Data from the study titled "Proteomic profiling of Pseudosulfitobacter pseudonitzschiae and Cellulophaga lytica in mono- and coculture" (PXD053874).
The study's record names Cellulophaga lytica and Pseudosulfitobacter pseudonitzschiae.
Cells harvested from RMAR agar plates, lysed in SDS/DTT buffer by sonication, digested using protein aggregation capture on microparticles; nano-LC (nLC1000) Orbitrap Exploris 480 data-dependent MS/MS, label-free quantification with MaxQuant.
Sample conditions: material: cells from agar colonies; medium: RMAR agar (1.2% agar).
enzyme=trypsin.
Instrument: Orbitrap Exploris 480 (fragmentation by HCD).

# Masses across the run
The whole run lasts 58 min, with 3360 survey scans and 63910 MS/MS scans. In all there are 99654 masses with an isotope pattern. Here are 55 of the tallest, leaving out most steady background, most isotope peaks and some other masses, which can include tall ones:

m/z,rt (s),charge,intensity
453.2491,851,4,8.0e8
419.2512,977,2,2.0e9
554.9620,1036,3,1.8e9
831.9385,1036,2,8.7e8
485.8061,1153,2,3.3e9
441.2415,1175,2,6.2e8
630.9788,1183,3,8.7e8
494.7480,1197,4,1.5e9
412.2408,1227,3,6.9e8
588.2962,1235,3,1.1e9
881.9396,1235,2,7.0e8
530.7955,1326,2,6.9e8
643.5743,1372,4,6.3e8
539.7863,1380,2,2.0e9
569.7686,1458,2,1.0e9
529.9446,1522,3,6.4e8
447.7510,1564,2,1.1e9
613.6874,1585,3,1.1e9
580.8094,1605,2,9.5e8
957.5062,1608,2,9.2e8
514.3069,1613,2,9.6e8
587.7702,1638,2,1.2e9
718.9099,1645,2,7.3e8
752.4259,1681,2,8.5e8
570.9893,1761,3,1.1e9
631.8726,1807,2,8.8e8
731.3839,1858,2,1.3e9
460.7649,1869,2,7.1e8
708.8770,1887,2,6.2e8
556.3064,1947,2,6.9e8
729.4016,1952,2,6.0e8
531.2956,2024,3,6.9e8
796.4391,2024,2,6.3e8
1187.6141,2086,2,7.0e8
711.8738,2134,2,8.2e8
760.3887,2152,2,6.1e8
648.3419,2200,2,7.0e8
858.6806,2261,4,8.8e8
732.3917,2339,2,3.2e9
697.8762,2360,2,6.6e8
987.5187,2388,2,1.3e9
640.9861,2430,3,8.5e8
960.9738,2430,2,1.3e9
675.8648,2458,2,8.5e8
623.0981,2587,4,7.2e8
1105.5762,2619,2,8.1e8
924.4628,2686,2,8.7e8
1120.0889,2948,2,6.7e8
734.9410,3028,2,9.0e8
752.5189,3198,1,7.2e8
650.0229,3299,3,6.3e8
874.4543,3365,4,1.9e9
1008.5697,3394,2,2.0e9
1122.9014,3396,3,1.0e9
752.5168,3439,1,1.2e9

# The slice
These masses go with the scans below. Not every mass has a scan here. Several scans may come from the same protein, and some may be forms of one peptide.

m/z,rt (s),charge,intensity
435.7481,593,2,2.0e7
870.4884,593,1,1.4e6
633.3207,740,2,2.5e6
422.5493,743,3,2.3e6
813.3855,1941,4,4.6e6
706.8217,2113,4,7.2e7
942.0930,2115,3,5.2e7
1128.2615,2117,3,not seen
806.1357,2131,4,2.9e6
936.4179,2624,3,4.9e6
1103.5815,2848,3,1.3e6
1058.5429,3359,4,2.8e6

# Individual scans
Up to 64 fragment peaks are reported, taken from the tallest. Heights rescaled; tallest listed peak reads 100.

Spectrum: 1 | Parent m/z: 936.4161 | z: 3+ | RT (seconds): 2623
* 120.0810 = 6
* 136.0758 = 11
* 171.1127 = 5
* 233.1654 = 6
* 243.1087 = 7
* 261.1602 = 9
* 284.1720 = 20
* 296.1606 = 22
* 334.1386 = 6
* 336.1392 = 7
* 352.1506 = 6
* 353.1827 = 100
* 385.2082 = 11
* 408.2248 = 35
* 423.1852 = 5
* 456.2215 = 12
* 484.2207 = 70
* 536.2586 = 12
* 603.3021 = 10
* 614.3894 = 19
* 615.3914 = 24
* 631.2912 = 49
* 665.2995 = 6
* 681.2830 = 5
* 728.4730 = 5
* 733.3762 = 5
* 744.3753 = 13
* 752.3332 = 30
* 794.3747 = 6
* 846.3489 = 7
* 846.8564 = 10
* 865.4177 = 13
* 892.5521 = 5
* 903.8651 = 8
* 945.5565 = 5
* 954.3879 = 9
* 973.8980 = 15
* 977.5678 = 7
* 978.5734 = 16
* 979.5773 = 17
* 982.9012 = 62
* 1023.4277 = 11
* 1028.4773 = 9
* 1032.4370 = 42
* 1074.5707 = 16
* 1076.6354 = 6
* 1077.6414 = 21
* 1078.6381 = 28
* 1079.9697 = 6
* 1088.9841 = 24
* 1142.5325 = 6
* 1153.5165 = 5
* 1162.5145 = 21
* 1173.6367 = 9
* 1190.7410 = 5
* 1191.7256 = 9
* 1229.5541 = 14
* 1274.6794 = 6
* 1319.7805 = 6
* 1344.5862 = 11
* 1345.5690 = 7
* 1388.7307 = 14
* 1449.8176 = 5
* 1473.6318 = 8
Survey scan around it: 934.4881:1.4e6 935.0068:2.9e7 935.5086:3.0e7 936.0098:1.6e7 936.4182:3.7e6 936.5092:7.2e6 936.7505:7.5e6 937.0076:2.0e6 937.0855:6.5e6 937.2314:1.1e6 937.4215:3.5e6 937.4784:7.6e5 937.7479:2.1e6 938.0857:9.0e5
Possible identities: {"[Gln->pyro-Glu]-QALGMFLVGTDSMEDSNYISEHDHK": "99%"}
Peak assignments: 353.1827: b4; 484.2207: b5; 982.9012: y17++; 631.2912: b6; 1032.4370: y18++; 752.3332: y6; 1088.9841: y19++; 296.1606: b3; 1162.5145: y20++; 284.1720: y2; 973.8980: y17-H2O++; 1229.5541: y10; 744.3753: b7; 865.4177: y7; 536.2586: y4; 1023.4277: y18-H2O++; 1344.5862: y11; 136.0758: imm. Y; 846.8564: y14++ M+1; 954.3879: y16++; 1028.4773: y8; 261.1602: int(FL); 903.8651: y15++; 1473.6318: y12; 846.3489: y14++; 336.1392: int(GMF); 665.2995: y5; 120.0810: imm. F; 1079.9697: y19-H2O++; 233.1654: int(FL-CO); 1142.5325: y9; 1153.5165: y20-H2O++
Probable co-eluting peptide: GLVDVNTVEVLTDAADIK/2 at m/z 936.50, with 171.1127: b2; 385.2082: b4; 733.3762: y7; 1074.5707: y10; 1173.6367: y11; 1274.6794: y12; 1388.7307: y13

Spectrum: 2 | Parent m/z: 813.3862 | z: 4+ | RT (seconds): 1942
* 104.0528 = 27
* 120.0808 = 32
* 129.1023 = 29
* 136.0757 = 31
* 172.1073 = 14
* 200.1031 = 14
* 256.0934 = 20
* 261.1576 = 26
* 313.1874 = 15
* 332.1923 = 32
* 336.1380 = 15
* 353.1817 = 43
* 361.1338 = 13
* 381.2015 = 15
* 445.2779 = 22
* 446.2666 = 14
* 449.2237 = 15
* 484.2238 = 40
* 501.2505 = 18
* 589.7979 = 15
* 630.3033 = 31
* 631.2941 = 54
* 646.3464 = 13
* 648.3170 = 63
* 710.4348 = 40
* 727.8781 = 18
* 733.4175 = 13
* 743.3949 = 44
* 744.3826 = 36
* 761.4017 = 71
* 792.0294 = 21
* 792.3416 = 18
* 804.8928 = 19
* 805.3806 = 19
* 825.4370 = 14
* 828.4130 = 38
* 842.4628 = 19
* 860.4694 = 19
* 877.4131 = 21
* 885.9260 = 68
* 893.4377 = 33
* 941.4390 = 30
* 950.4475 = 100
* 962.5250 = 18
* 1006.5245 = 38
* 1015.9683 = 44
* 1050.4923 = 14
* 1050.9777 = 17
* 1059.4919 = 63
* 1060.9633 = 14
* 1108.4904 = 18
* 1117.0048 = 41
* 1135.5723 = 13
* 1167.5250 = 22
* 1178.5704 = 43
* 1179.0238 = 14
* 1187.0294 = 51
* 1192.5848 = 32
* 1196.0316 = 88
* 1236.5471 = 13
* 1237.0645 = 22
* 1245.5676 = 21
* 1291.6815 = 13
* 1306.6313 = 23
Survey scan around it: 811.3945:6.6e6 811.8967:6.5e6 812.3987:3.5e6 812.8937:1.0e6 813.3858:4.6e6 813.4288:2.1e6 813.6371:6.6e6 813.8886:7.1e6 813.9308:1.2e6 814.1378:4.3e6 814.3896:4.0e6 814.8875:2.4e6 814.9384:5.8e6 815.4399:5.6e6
Possible identities: {"QALGMFLVGTDSMEDSNYISEHDHKIANK": "99%"}
Peak assignments: 950.4475: y16++; 1196.0316: y21++; 761.4017: b7; 885.9260: y15++; 648.3170: b6; 1059.4919: y18++; 631.2941: b6-NH3; 1187.0294: y21-H2O++; 743.3949: b7-H2O; 1015.9683: y17++; 353.1817: b4-NH3; 1117.0048: y19++; 710.4348: y6; 484.2238: b5-NH3; 828.4130: y14++; 744.3826: b7-NH3; 332.1923: y3; 120.0808: imm. F; 136.0757: imm. Y; 630.3033: b6-H2O; 941.4390: y16-H2O++; 129.1023: y1-H2O; 104.0528: imm. M; 261.1576: y2; 1237.0645: y22-NH3++; 445.2779: y4; 1167.5250: y20++; 1245.5676: y22++; 877.4131: y15-NH3++; 842.4628: b8-H2O; 860.4694: b8; 727.8781: y12++; 1108.4904: y19-NH3++; 501.2505: b5; 962.5250: y8; 1050.9777: y18-NH3++; 336.1380: int(GMF); 449.2237: int(LGMF); 313.1874: b3; 589.7979: y10++; 172.1073: a2; 200.1031: b2; 1050.4923: y18-H2O++; 646.3464: y11++; 1236.5471: y22-H2O++; 361.1338: int(GTDS); 1291.6815: y11
Probable co-eluting peptide: GTYNGELNDAFGELK/2 at m/z 814.38, with 893.4377: y8; 1006.5245: y9; 1135.5723: y10; 1192.5848: y11; 1306.6313: y12

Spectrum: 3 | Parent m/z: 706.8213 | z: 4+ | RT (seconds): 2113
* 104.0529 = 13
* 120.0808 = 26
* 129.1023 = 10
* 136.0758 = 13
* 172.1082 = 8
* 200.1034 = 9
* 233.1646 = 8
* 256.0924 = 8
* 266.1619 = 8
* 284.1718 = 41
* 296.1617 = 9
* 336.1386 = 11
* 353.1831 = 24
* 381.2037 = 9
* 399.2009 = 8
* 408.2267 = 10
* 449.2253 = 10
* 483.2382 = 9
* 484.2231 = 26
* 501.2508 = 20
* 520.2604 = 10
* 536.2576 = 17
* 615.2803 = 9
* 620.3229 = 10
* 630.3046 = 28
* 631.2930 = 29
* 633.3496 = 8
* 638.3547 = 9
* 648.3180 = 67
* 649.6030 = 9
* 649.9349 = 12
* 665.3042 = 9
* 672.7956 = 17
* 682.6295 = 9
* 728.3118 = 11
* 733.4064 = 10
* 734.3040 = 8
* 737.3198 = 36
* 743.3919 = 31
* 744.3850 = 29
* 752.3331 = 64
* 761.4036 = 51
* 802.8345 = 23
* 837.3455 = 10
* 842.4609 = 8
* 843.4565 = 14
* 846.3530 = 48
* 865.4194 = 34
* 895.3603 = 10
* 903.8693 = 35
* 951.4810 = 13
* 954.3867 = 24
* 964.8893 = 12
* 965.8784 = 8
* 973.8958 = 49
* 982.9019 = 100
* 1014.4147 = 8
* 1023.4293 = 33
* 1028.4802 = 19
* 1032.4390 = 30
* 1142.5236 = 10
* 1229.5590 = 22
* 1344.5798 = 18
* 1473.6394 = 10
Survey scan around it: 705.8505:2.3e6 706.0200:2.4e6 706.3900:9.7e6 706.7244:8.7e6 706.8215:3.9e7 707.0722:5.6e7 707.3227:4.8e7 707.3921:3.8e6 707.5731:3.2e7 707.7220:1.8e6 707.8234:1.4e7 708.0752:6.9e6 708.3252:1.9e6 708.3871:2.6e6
Relative to scan 1, the neutral mass is about 17.03 Da heavier. The peaks in common include that scan's y10, y11, y12, y14++, y15++, y16++, y17++ and y18++. Moved by the same mass: that scan's b5 to 501.2508, b6 to 648.3180, b7 to 761.4036.
Possible identities: {"QALGMFLVGTDSMEDSNYISEHDHK": "99%"}
Peak assignments: 982.9019: y17++; 648.3180: b6; 752.3331: y6; 761.4036: b7; 973.8958: y17-H2O++; 846.3530: y14++; 284.1718: y2; 737.3198: y12++; 903.8693: y15++; 865.4194: y7; 1023.4293: y18-H2O++; 743.3919: b7-H2O; 1032.4390: y18++; 631.2930: b6-NH3; 744.3850: b7-NH3; 630.3046: b6-H2O; 120.0808: imm. F; 484.2231: b5-NH3; 954.3867: y16++; 353.1831: b4-NH3; 802.8345: y13++; 1229.5590: y10; 501.2508: b5; 1028.4802: y8; 1344.5798: y11; 536.2576: y4; 672.7956: y11++; 136.0758: imm. Y; 104.0529: imm. M; 728.3118: y12-H2O++; 336.1386: int(GMF); 1473.6394: y12; 733.4064: a7; 1142.5236: y9; 837.3455: y14-H2O++; 895.3603: y15-NH3++; 449.2253: int(LGMF); 129.1023: y1-H2O; 620.3229: a6; 615.2803: y10++; 483.2382: b5-H2O; 665.3042: y5; 296.1617: b3-NH3; 200.1034: b2; 842.4609: b8-H2O; 266.1619: y2-H2O; 399.2009: y3; 172.1082: a2

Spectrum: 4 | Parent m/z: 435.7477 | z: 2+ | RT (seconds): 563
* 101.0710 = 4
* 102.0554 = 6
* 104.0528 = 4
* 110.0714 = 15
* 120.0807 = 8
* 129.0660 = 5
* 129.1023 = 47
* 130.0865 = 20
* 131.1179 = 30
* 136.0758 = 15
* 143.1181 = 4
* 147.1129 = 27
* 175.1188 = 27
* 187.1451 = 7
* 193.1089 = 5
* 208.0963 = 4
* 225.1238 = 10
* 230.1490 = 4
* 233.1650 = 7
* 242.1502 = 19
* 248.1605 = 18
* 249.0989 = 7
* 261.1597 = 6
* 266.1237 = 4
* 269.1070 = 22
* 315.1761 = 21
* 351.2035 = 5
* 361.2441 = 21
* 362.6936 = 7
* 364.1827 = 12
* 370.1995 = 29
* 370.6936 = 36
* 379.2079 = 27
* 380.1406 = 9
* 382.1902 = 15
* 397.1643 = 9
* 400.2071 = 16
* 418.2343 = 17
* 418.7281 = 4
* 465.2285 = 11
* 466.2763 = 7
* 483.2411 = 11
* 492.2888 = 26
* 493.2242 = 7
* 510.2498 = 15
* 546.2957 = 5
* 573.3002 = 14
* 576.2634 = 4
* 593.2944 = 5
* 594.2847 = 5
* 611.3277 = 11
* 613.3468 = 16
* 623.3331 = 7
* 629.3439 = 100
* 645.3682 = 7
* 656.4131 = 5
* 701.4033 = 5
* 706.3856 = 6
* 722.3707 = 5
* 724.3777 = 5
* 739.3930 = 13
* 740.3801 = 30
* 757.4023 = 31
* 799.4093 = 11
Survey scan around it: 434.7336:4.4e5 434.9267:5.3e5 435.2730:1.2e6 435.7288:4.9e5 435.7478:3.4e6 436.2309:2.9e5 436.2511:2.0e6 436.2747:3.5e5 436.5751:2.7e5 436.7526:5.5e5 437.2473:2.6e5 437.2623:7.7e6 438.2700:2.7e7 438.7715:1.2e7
Possible identities: {"IQHMLTK": "99%"}
Peak assignments: 629.3439: y5; 129.1023: y1-H2O; 370.6936: y6-NH3++; 757.4023: y6; 740.3801: y6-NH3; 370.1995: y6-H2O++; 147.1129: y1; 379.2079: b3; 492.2888: y4; 269.1070: int(HM); 315.1761: y5++; 361.2441: y3; 130.0865: y1-NH3; 242.1502: b2; 248.1605: y2; 110.0714: imm. H; 510.2498: b4; 382.1902: int(HML); 739.3930: y6-H2O; 483.2411: int(HMLT); 611.3277: y5-H2O; 225.1238: b2-NH3; 397.1643: int(QHM); 362.6936: b6++; 623.3331: b5; 493.2242: b4-NH3; 724.3777: b6; 104.0528: imm. M; 230.1490: y2-H2O; 266.1237: int(QH); 101.0710: imm. Q

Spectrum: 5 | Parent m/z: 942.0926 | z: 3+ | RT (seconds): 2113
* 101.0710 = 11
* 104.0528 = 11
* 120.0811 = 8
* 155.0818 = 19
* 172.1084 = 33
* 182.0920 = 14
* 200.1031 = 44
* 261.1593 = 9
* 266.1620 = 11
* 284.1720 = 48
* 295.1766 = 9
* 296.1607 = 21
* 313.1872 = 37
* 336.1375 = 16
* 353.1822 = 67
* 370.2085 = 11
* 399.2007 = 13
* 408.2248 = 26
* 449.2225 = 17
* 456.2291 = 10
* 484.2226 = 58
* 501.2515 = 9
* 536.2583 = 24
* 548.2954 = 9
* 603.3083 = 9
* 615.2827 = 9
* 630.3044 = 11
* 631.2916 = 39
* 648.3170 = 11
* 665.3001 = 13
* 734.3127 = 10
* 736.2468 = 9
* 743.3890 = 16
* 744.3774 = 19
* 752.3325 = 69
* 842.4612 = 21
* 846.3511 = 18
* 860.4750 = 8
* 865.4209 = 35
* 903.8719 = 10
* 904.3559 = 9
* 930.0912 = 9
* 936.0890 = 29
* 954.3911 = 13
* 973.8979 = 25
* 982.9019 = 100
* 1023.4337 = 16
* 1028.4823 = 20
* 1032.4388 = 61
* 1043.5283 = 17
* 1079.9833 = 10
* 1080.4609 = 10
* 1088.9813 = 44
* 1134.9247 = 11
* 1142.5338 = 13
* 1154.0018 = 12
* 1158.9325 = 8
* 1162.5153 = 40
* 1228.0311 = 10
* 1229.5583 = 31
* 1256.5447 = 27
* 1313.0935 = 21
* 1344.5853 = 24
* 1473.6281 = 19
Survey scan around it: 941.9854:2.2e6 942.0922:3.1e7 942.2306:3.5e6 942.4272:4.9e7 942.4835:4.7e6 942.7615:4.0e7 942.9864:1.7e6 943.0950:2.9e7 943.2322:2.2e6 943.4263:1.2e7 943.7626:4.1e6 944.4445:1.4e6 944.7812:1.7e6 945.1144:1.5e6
The same neutral mass as scan 3, at another charge and at about the same time. The peaks in common include scan 3's y10++, y11, y12, y14++, y15++, y16++, y17++ and y18++.
Possible identities: {"QALGMFLVGTDSMEDSNYISEHDHK": "99%"}
Peak assignments: 982.9019: y17++; 752.3325: y6; 353.1822: b4-NH3; 1032.4388: y18++; 484.2226: b5-NH3; 284.1720: y2; 200.1031: b2; 1088.9813: y19++; 1162.5153: y20++; 631.2916: b6-NH3; 313.1872: b3; 865.4209: y7; 172.1084: a2; 1229.5583: y10; 936.0890: p-H2O+++; 1256.5447: y22++; 973.8979: y17-H2O++; 536.2583: y4; 1344.5853: y11; 296.1607: b3-NH3; 1313.0935: y23++; 842.4612: b8-H2O; 1028.4823: y8; 1473.6281: y12; 744.3774: b7-NH3; 846.3511: y14++; 449.2225: int(LGMF); 1023.4337: y18-H2O++; 743.3890: b7-H2O; 336.1375: int(GMF); 182.0920: b2-H2O; 1142.5338: y9; 665.3001: y5; 399.2007: y3; 954.3911: y16++; 1154.0018: y20-NH3++; 370.2085: b4; 630.3044: b6-H2O; 104.0528: imm. M; 648.3170: b6; 266.1620: y2-H2O; 101.0710: a1; 1228.0311: y21++; 734.3127: y6-H2O; 1079.9833: y19-H2O++; 1080.4609: y19-NH3++; 903.8719: y15++; 615.2827: y10++; 261.1593: int(FL); 501.2515: b5; 295.1766: b3-H2O; 120.0811: imm. F; 860.4750: b8

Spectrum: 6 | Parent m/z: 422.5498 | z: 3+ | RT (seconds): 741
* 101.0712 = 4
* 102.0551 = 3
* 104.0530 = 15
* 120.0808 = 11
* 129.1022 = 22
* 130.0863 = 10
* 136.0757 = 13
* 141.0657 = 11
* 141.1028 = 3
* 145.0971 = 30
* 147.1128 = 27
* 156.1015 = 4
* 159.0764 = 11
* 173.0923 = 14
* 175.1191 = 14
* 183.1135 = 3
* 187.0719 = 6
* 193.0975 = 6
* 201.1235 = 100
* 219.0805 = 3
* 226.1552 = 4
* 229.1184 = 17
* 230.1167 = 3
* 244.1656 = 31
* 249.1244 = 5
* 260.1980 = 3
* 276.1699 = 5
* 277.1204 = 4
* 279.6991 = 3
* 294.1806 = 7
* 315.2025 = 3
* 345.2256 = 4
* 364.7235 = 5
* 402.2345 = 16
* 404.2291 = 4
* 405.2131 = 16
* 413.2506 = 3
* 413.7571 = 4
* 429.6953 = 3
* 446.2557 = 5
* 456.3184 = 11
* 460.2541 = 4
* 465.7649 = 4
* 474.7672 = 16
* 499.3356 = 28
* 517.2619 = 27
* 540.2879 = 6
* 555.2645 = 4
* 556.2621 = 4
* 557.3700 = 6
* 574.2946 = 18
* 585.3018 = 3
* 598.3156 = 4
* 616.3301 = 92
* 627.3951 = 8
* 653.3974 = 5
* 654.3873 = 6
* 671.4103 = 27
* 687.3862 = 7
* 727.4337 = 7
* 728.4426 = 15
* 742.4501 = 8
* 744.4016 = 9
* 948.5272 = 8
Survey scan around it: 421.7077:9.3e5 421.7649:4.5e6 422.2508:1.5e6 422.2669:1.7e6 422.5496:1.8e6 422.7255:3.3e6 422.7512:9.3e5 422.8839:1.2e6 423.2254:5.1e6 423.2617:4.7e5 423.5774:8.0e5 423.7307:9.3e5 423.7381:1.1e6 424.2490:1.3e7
Possible identities: {"ADMGYTQPVKR": "99%"}
Peak assignments: 499.3356: y4; 474.7672: y8++; 104.0530: imm. M; 728.4426: y6; 175.1191: y1; 136.0757: imm. Y; 159.0764: a2; 948.5272: y8; 627.3951: y5; 540.2879: y9++; 187.0719: b2; 364.7235: y6++; 446.2557: y7++; 101.0712: imm. Q; 465.7649: y8-H2O++

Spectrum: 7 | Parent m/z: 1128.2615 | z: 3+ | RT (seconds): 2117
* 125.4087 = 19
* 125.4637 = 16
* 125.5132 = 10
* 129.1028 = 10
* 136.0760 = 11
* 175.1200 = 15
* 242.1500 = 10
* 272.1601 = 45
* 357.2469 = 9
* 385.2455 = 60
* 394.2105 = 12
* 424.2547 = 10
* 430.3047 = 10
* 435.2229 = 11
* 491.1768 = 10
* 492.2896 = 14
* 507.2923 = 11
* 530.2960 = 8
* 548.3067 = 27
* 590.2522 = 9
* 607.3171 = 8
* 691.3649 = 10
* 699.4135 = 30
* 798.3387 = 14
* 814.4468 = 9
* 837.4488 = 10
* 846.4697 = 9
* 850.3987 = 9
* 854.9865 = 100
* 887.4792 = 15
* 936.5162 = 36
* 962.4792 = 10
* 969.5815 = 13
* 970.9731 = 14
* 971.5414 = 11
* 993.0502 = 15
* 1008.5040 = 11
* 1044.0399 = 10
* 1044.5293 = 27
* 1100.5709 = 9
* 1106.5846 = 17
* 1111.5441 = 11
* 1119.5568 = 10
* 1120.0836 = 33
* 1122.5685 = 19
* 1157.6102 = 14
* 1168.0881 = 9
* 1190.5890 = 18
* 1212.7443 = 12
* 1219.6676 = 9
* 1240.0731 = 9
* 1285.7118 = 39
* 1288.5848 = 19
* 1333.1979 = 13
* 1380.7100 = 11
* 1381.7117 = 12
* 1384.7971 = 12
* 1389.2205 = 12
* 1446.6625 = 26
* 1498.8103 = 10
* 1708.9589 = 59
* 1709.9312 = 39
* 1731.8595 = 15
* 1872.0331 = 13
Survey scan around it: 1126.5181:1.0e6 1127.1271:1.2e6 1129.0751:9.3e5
Possible identities: unassigned

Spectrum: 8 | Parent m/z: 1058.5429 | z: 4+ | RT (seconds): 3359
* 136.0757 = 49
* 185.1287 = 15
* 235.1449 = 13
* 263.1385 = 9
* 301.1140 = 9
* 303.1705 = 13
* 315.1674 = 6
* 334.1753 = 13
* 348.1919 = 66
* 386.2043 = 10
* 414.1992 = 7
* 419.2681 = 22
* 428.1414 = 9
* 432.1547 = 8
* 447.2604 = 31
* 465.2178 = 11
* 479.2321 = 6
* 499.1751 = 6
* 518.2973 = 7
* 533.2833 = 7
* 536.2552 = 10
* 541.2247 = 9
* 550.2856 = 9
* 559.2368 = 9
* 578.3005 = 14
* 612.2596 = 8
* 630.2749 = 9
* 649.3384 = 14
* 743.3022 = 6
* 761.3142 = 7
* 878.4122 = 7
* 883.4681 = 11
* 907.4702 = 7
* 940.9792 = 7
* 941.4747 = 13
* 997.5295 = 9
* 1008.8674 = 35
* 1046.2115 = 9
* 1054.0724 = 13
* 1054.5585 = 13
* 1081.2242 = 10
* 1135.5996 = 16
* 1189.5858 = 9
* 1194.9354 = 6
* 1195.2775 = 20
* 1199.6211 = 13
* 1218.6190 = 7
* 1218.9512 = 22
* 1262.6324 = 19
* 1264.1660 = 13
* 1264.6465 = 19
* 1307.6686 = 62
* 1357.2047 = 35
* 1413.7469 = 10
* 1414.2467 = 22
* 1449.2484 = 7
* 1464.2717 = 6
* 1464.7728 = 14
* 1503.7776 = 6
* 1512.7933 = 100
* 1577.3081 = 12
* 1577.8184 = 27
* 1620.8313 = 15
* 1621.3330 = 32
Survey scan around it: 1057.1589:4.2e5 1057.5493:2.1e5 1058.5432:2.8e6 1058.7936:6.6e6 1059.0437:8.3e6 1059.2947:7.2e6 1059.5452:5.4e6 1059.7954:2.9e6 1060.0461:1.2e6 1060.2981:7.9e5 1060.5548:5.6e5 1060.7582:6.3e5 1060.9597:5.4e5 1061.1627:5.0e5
Possible identities: {"LAYVMAGGDLSEPTLVSEQYLLDLEREAFLSLC[+71.0371]TERK": "90%"}
Peak assignments: 1512.7933: y25++; 348.1919: b3; 1307.6686: y21++; 136.0757: imm. Y; 1357.2047: y22++; 1008.8674: y25+++; 1621.3330: y27++ M+1; 447.2604: b4; 1577.8184: y26++ M+1; 1218.9512: y32+++ M+1; 1414.2467: y23++ M+1; 419.2681: a4; 1195.2775: y31+++ M+1; 1135.5996: y18++; 185.1287: b2; 1620.8313: y27++; 1464.7728: y24++ M+1; 578.3005: b5; 649.3384: b6; 1054.0724: y17++; 941.4747: y15++ M+1; 334.1753: int(AYV); 235.1449: int(YV-CO); 1264.1660: y20++; 1199.6211: y19++; 1577.3081: y26++; 883.4681: y14++; 465.2178: int(AYVM); 1413.7469: y23++; 997.5295: y16++; 263.1385: int(YV); 301.1140: int(AGGD); 940.9792: y15++; 907.4702: y7; 1218.6190: y32+++; 518.2973: int(QYLL); 878.4122: b9; 1464.2717: y24++; 1194.9354: y31+++; 1503.7776: y25-H2O++

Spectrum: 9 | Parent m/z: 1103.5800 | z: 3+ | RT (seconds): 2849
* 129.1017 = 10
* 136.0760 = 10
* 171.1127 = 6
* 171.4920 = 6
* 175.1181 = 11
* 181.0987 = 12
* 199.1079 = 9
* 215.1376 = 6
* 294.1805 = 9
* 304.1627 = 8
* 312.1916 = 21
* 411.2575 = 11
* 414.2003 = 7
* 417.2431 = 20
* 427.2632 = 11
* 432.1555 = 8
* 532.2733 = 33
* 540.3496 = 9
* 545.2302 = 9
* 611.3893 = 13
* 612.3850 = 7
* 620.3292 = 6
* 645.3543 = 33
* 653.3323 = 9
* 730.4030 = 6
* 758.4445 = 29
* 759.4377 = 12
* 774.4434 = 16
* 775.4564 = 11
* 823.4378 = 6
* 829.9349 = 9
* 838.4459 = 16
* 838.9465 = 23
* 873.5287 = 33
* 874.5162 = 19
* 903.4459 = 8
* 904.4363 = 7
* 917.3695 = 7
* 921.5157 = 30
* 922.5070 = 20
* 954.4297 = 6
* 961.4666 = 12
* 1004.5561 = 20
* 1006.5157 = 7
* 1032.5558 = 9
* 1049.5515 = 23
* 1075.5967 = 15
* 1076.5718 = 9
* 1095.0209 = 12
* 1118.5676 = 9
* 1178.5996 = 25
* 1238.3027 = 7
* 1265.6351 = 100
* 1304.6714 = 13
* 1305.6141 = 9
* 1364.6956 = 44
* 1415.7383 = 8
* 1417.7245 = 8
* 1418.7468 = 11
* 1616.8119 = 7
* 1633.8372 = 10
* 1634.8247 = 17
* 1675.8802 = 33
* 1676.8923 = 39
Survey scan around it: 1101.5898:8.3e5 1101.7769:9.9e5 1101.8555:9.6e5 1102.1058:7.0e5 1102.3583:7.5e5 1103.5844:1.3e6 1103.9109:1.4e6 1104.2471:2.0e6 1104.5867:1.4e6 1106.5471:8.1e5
Possible identities: {"IANKLAYVMAGGDLSEPTLVSEQYLLDLER": "99%"}
Peak assignments: 1265.6351: y10; 1364.6956: y11; 1676.8923: y14 M+1; 873.5287: b8; 532.2733: y4; 645.3543: y5; 1675.8802: y14; 921.5157: y7; 758.4445: y6; 1178.5996: y9; 1049.5515: y8; 838.9465: y14++ M+1; 312.1916: int(PTL); 1004.5561: b9; 417.2431: y3; 838.4459: y14++; 774.4434: b7; 1075.5967: b10; 611.3893: b6; 1304.6714: b13; 411.2575: int(PTLV); 427.2632: b4; 175.1181: y1; 136.0760: imm. Y; 1633.8372: b16; 540.3496: b5; 199.1079: int(PT); 1032.5558: y8-NH3; 829.9349: y14-NH3++; 294.1805: int(PTL-H2O); 304.1627: y2; 1417.7245: b14; 1616.8119: b16-NH3; 730.4030: y12-H2O++; 215.1376: int(TL); 171.1127: int(PT-CO)

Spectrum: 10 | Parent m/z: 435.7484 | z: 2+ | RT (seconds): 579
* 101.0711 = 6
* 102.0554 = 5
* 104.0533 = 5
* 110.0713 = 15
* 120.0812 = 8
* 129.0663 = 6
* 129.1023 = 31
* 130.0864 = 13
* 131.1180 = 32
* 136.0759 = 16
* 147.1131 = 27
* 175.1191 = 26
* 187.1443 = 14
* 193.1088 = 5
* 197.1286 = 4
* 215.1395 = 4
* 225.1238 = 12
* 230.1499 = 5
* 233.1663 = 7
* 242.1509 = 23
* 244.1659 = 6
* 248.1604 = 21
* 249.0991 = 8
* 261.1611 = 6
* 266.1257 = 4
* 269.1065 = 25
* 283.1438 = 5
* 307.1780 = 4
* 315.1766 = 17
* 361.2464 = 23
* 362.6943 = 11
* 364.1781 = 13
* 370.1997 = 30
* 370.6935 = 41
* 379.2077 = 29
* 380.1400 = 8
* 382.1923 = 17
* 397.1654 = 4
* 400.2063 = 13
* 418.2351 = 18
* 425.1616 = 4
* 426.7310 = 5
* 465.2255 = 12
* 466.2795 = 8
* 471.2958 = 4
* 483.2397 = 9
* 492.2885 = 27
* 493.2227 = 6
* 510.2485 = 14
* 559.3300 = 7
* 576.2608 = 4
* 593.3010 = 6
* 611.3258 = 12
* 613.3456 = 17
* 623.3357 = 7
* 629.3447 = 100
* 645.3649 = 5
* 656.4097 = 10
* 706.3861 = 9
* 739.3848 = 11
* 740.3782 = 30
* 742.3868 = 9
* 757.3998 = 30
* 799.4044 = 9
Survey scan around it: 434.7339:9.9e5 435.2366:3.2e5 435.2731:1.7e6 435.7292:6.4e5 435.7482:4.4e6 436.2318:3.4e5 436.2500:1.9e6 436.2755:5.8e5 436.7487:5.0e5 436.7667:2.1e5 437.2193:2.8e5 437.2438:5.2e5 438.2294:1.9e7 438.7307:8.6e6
The same precursor as scan 4 and at about the same time. Shared peaks include that scan's b6++, y1, y2, y3, y4, y5, y5++ and y6.
Possible identities: {"IQHMLTK": "99%"}
Peak assignments: 629.3447: y5; 370.6935: y6-NH3++; 129.1023: y1-H2O; 370.1997: y6-H2O++; 757.3998: y6; 740.3782: y6-NH3; 379.2077: b3; 492.2885: y4; 147.1131: y1; 269.1065: int(HM); 242.1509: b2; 361.2464: y3; 248.1604: y2; 382.1923: int(HML); 315.1766: y5++; 110.0713: imm. H; 187.1443: int(LT-CO); 510.2485: b4; 130.0864: y1-NH3; 225.1238: b2-NH3; 611.3258: y5-H2O; 739.3848: y6-H2O; 362.6943: b6++; 483.2397: int(HMLT); 623.3357: b5; 493.2227: b4-NH3; 101.0711: imm. Q; 230.1499: y2-H2O; 104.0533: imm. M; 397.1654: int(QHM); 266.1257: int(QH); 197.1286: int(LT-H2O); 215.1395: int(LT)

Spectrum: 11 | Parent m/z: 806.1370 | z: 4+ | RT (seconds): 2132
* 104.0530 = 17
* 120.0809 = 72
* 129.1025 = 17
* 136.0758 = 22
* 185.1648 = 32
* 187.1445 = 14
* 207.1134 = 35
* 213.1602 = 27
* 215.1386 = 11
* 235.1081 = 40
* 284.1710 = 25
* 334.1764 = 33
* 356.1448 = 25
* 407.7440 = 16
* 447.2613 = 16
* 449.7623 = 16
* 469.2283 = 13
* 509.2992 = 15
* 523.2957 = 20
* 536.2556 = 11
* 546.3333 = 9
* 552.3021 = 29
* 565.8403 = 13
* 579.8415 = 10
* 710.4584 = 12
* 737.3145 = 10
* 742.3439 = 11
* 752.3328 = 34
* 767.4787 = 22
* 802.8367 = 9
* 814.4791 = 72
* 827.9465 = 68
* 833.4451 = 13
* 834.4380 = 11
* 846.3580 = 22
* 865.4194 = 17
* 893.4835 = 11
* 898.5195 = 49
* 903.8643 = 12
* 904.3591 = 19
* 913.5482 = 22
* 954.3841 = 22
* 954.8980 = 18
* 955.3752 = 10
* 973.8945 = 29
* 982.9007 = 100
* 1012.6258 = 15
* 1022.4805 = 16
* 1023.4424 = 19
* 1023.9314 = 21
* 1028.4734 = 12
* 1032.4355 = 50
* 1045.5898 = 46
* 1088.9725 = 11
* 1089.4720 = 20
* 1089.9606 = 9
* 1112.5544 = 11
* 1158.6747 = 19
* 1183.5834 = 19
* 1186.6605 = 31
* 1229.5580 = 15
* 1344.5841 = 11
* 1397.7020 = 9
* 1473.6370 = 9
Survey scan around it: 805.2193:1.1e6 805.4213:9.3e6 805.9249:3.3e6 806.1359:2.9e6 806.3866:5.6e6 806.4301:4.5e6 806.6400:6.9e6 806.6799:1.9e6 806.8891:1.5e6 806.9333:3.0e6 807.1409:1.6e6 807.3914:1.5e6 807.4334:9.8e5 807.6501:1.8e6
Against scan 3, this peptide measures about 397.26 Da heavier. The peaks in common include that scan's y12, y12++, y13++, y14++, y15++, y16++, y17++ and y18++. Moved by the same mass: that scan's b5 to 898.5195 (b9 here), b6 to 1045.5898 (b10 here), b7 to 1158.6747 (b11 here).
Possible identities: {"VLGKQALGMFLVGTDSMEDSNYISEHDHK": "99%"}
Peak assignments: 982.9007: y17++; 120.0809: imm. F; 1032.4355: y18++; 898.5195: b9; 1045.5898: b10; 752.3328: y6; 185.1648: a2; 973.8945: y17-H2O++; 213.1602: b2; 284.1710: y2; 846.3580: y14++; 767.4787: b8; 136.0758: imm. Y; 954.3841: y16++; 1023.9314: y18-NH3++; 523.2957: b10++; 1089.4720: y19++ M+1; 1158.6747: b11; 1023.4424: y18-H2O++; 904.3591: y15++ M+1; 129.1025: y1-H2O; 865.4194: y7; 104.0530: imm. M; 449.7623: b9++; 1229.5580: y10; 1028.4734: y8; 903.8643: y15++; 710.4584: b7; 536.2556: y4; 1088.9725: y19++; 1344.5841: y11; 737.3145: y12++; 579.8415: b11++; 1473.6370: y12; 802.8367: y13++

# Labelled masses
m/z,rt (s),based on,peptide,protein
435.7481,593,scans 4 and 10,IQHMLTK,3-hydroxyacyl-CoA dehydrogenase NAD-binding protein (F0RIL8)
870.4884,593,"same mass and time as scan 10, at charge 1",IQHMLTK,3-hydroxyacyl-CoA dehydrogenase NAD-binding protein (F0RIL8)
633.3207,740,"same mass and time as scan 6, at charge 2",ADMGYTQPVKR,3-hydroxyacyl-CoA dehydrogenase NAD-binding protein (F0RIL8)
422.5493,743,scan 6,ADMGYTQPVKR,3-hydroxyacyl-CoA dehydrogenase NAD-binding protein (F0RIL8)
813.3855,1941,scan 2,QALGMFLVGTDSMEDSNYISEHDHKIANK,3-hydroxyacyl-CoA dehydrogenase NAD-binding protein (F0RIL8)
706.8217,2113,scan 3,QALGMFLVGTDSMEDSNYISEHDHK,3-hydroxyacyl-CoA dehydrogenase NAD-binding protein (F0RIL8)
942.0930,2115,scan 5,QALGMFLVGTDSMEDSNYISEHDHK,3-hydroxyacyl-CoA dehydrogenase NAD-binding protein (F0RIL8)
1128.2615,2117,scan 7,no label,-
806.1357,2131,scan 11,VLGKQALGMFLVGTDSMEDSNYISEHDHK,3-hydroxyacyl-CoA dehydrogenase NAD-binding protein (F0RIL8)
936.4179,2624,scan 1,[Gln->pyro-Glu]-QALGMFLVGTDSMEDSNYISEHDHK,3-hydroxyacyl-CoA dehydrogenase NAD-binding protein (F0RIL8)
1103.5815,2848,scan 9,IANKLAYVMAGGDLSEPTLVSEQYLLDLER,3-hydroxyacyl-CoA dehydrogenase NAD-binding protein (F0RIL8)
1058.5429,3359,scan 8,LAYVMAGGDLSEPTLVSEQYLLDLEREAFLSLC[+71.0371]TERK,3-hydroxyacyl-CoA dehydrogenase NAD-binding protein (F0RIL8)

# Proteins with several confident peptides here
- Scans 1, 2, 3, 4, 5, 6, 8, 9, 10 and 11: 7 peptides of 3-hydroxyacyl-CoA dehydrogenase NAD-binding protein (Celly_2545, F0RIL8). These scans cover residues 700-710, 715-784 and 789-795 of its 801 residues.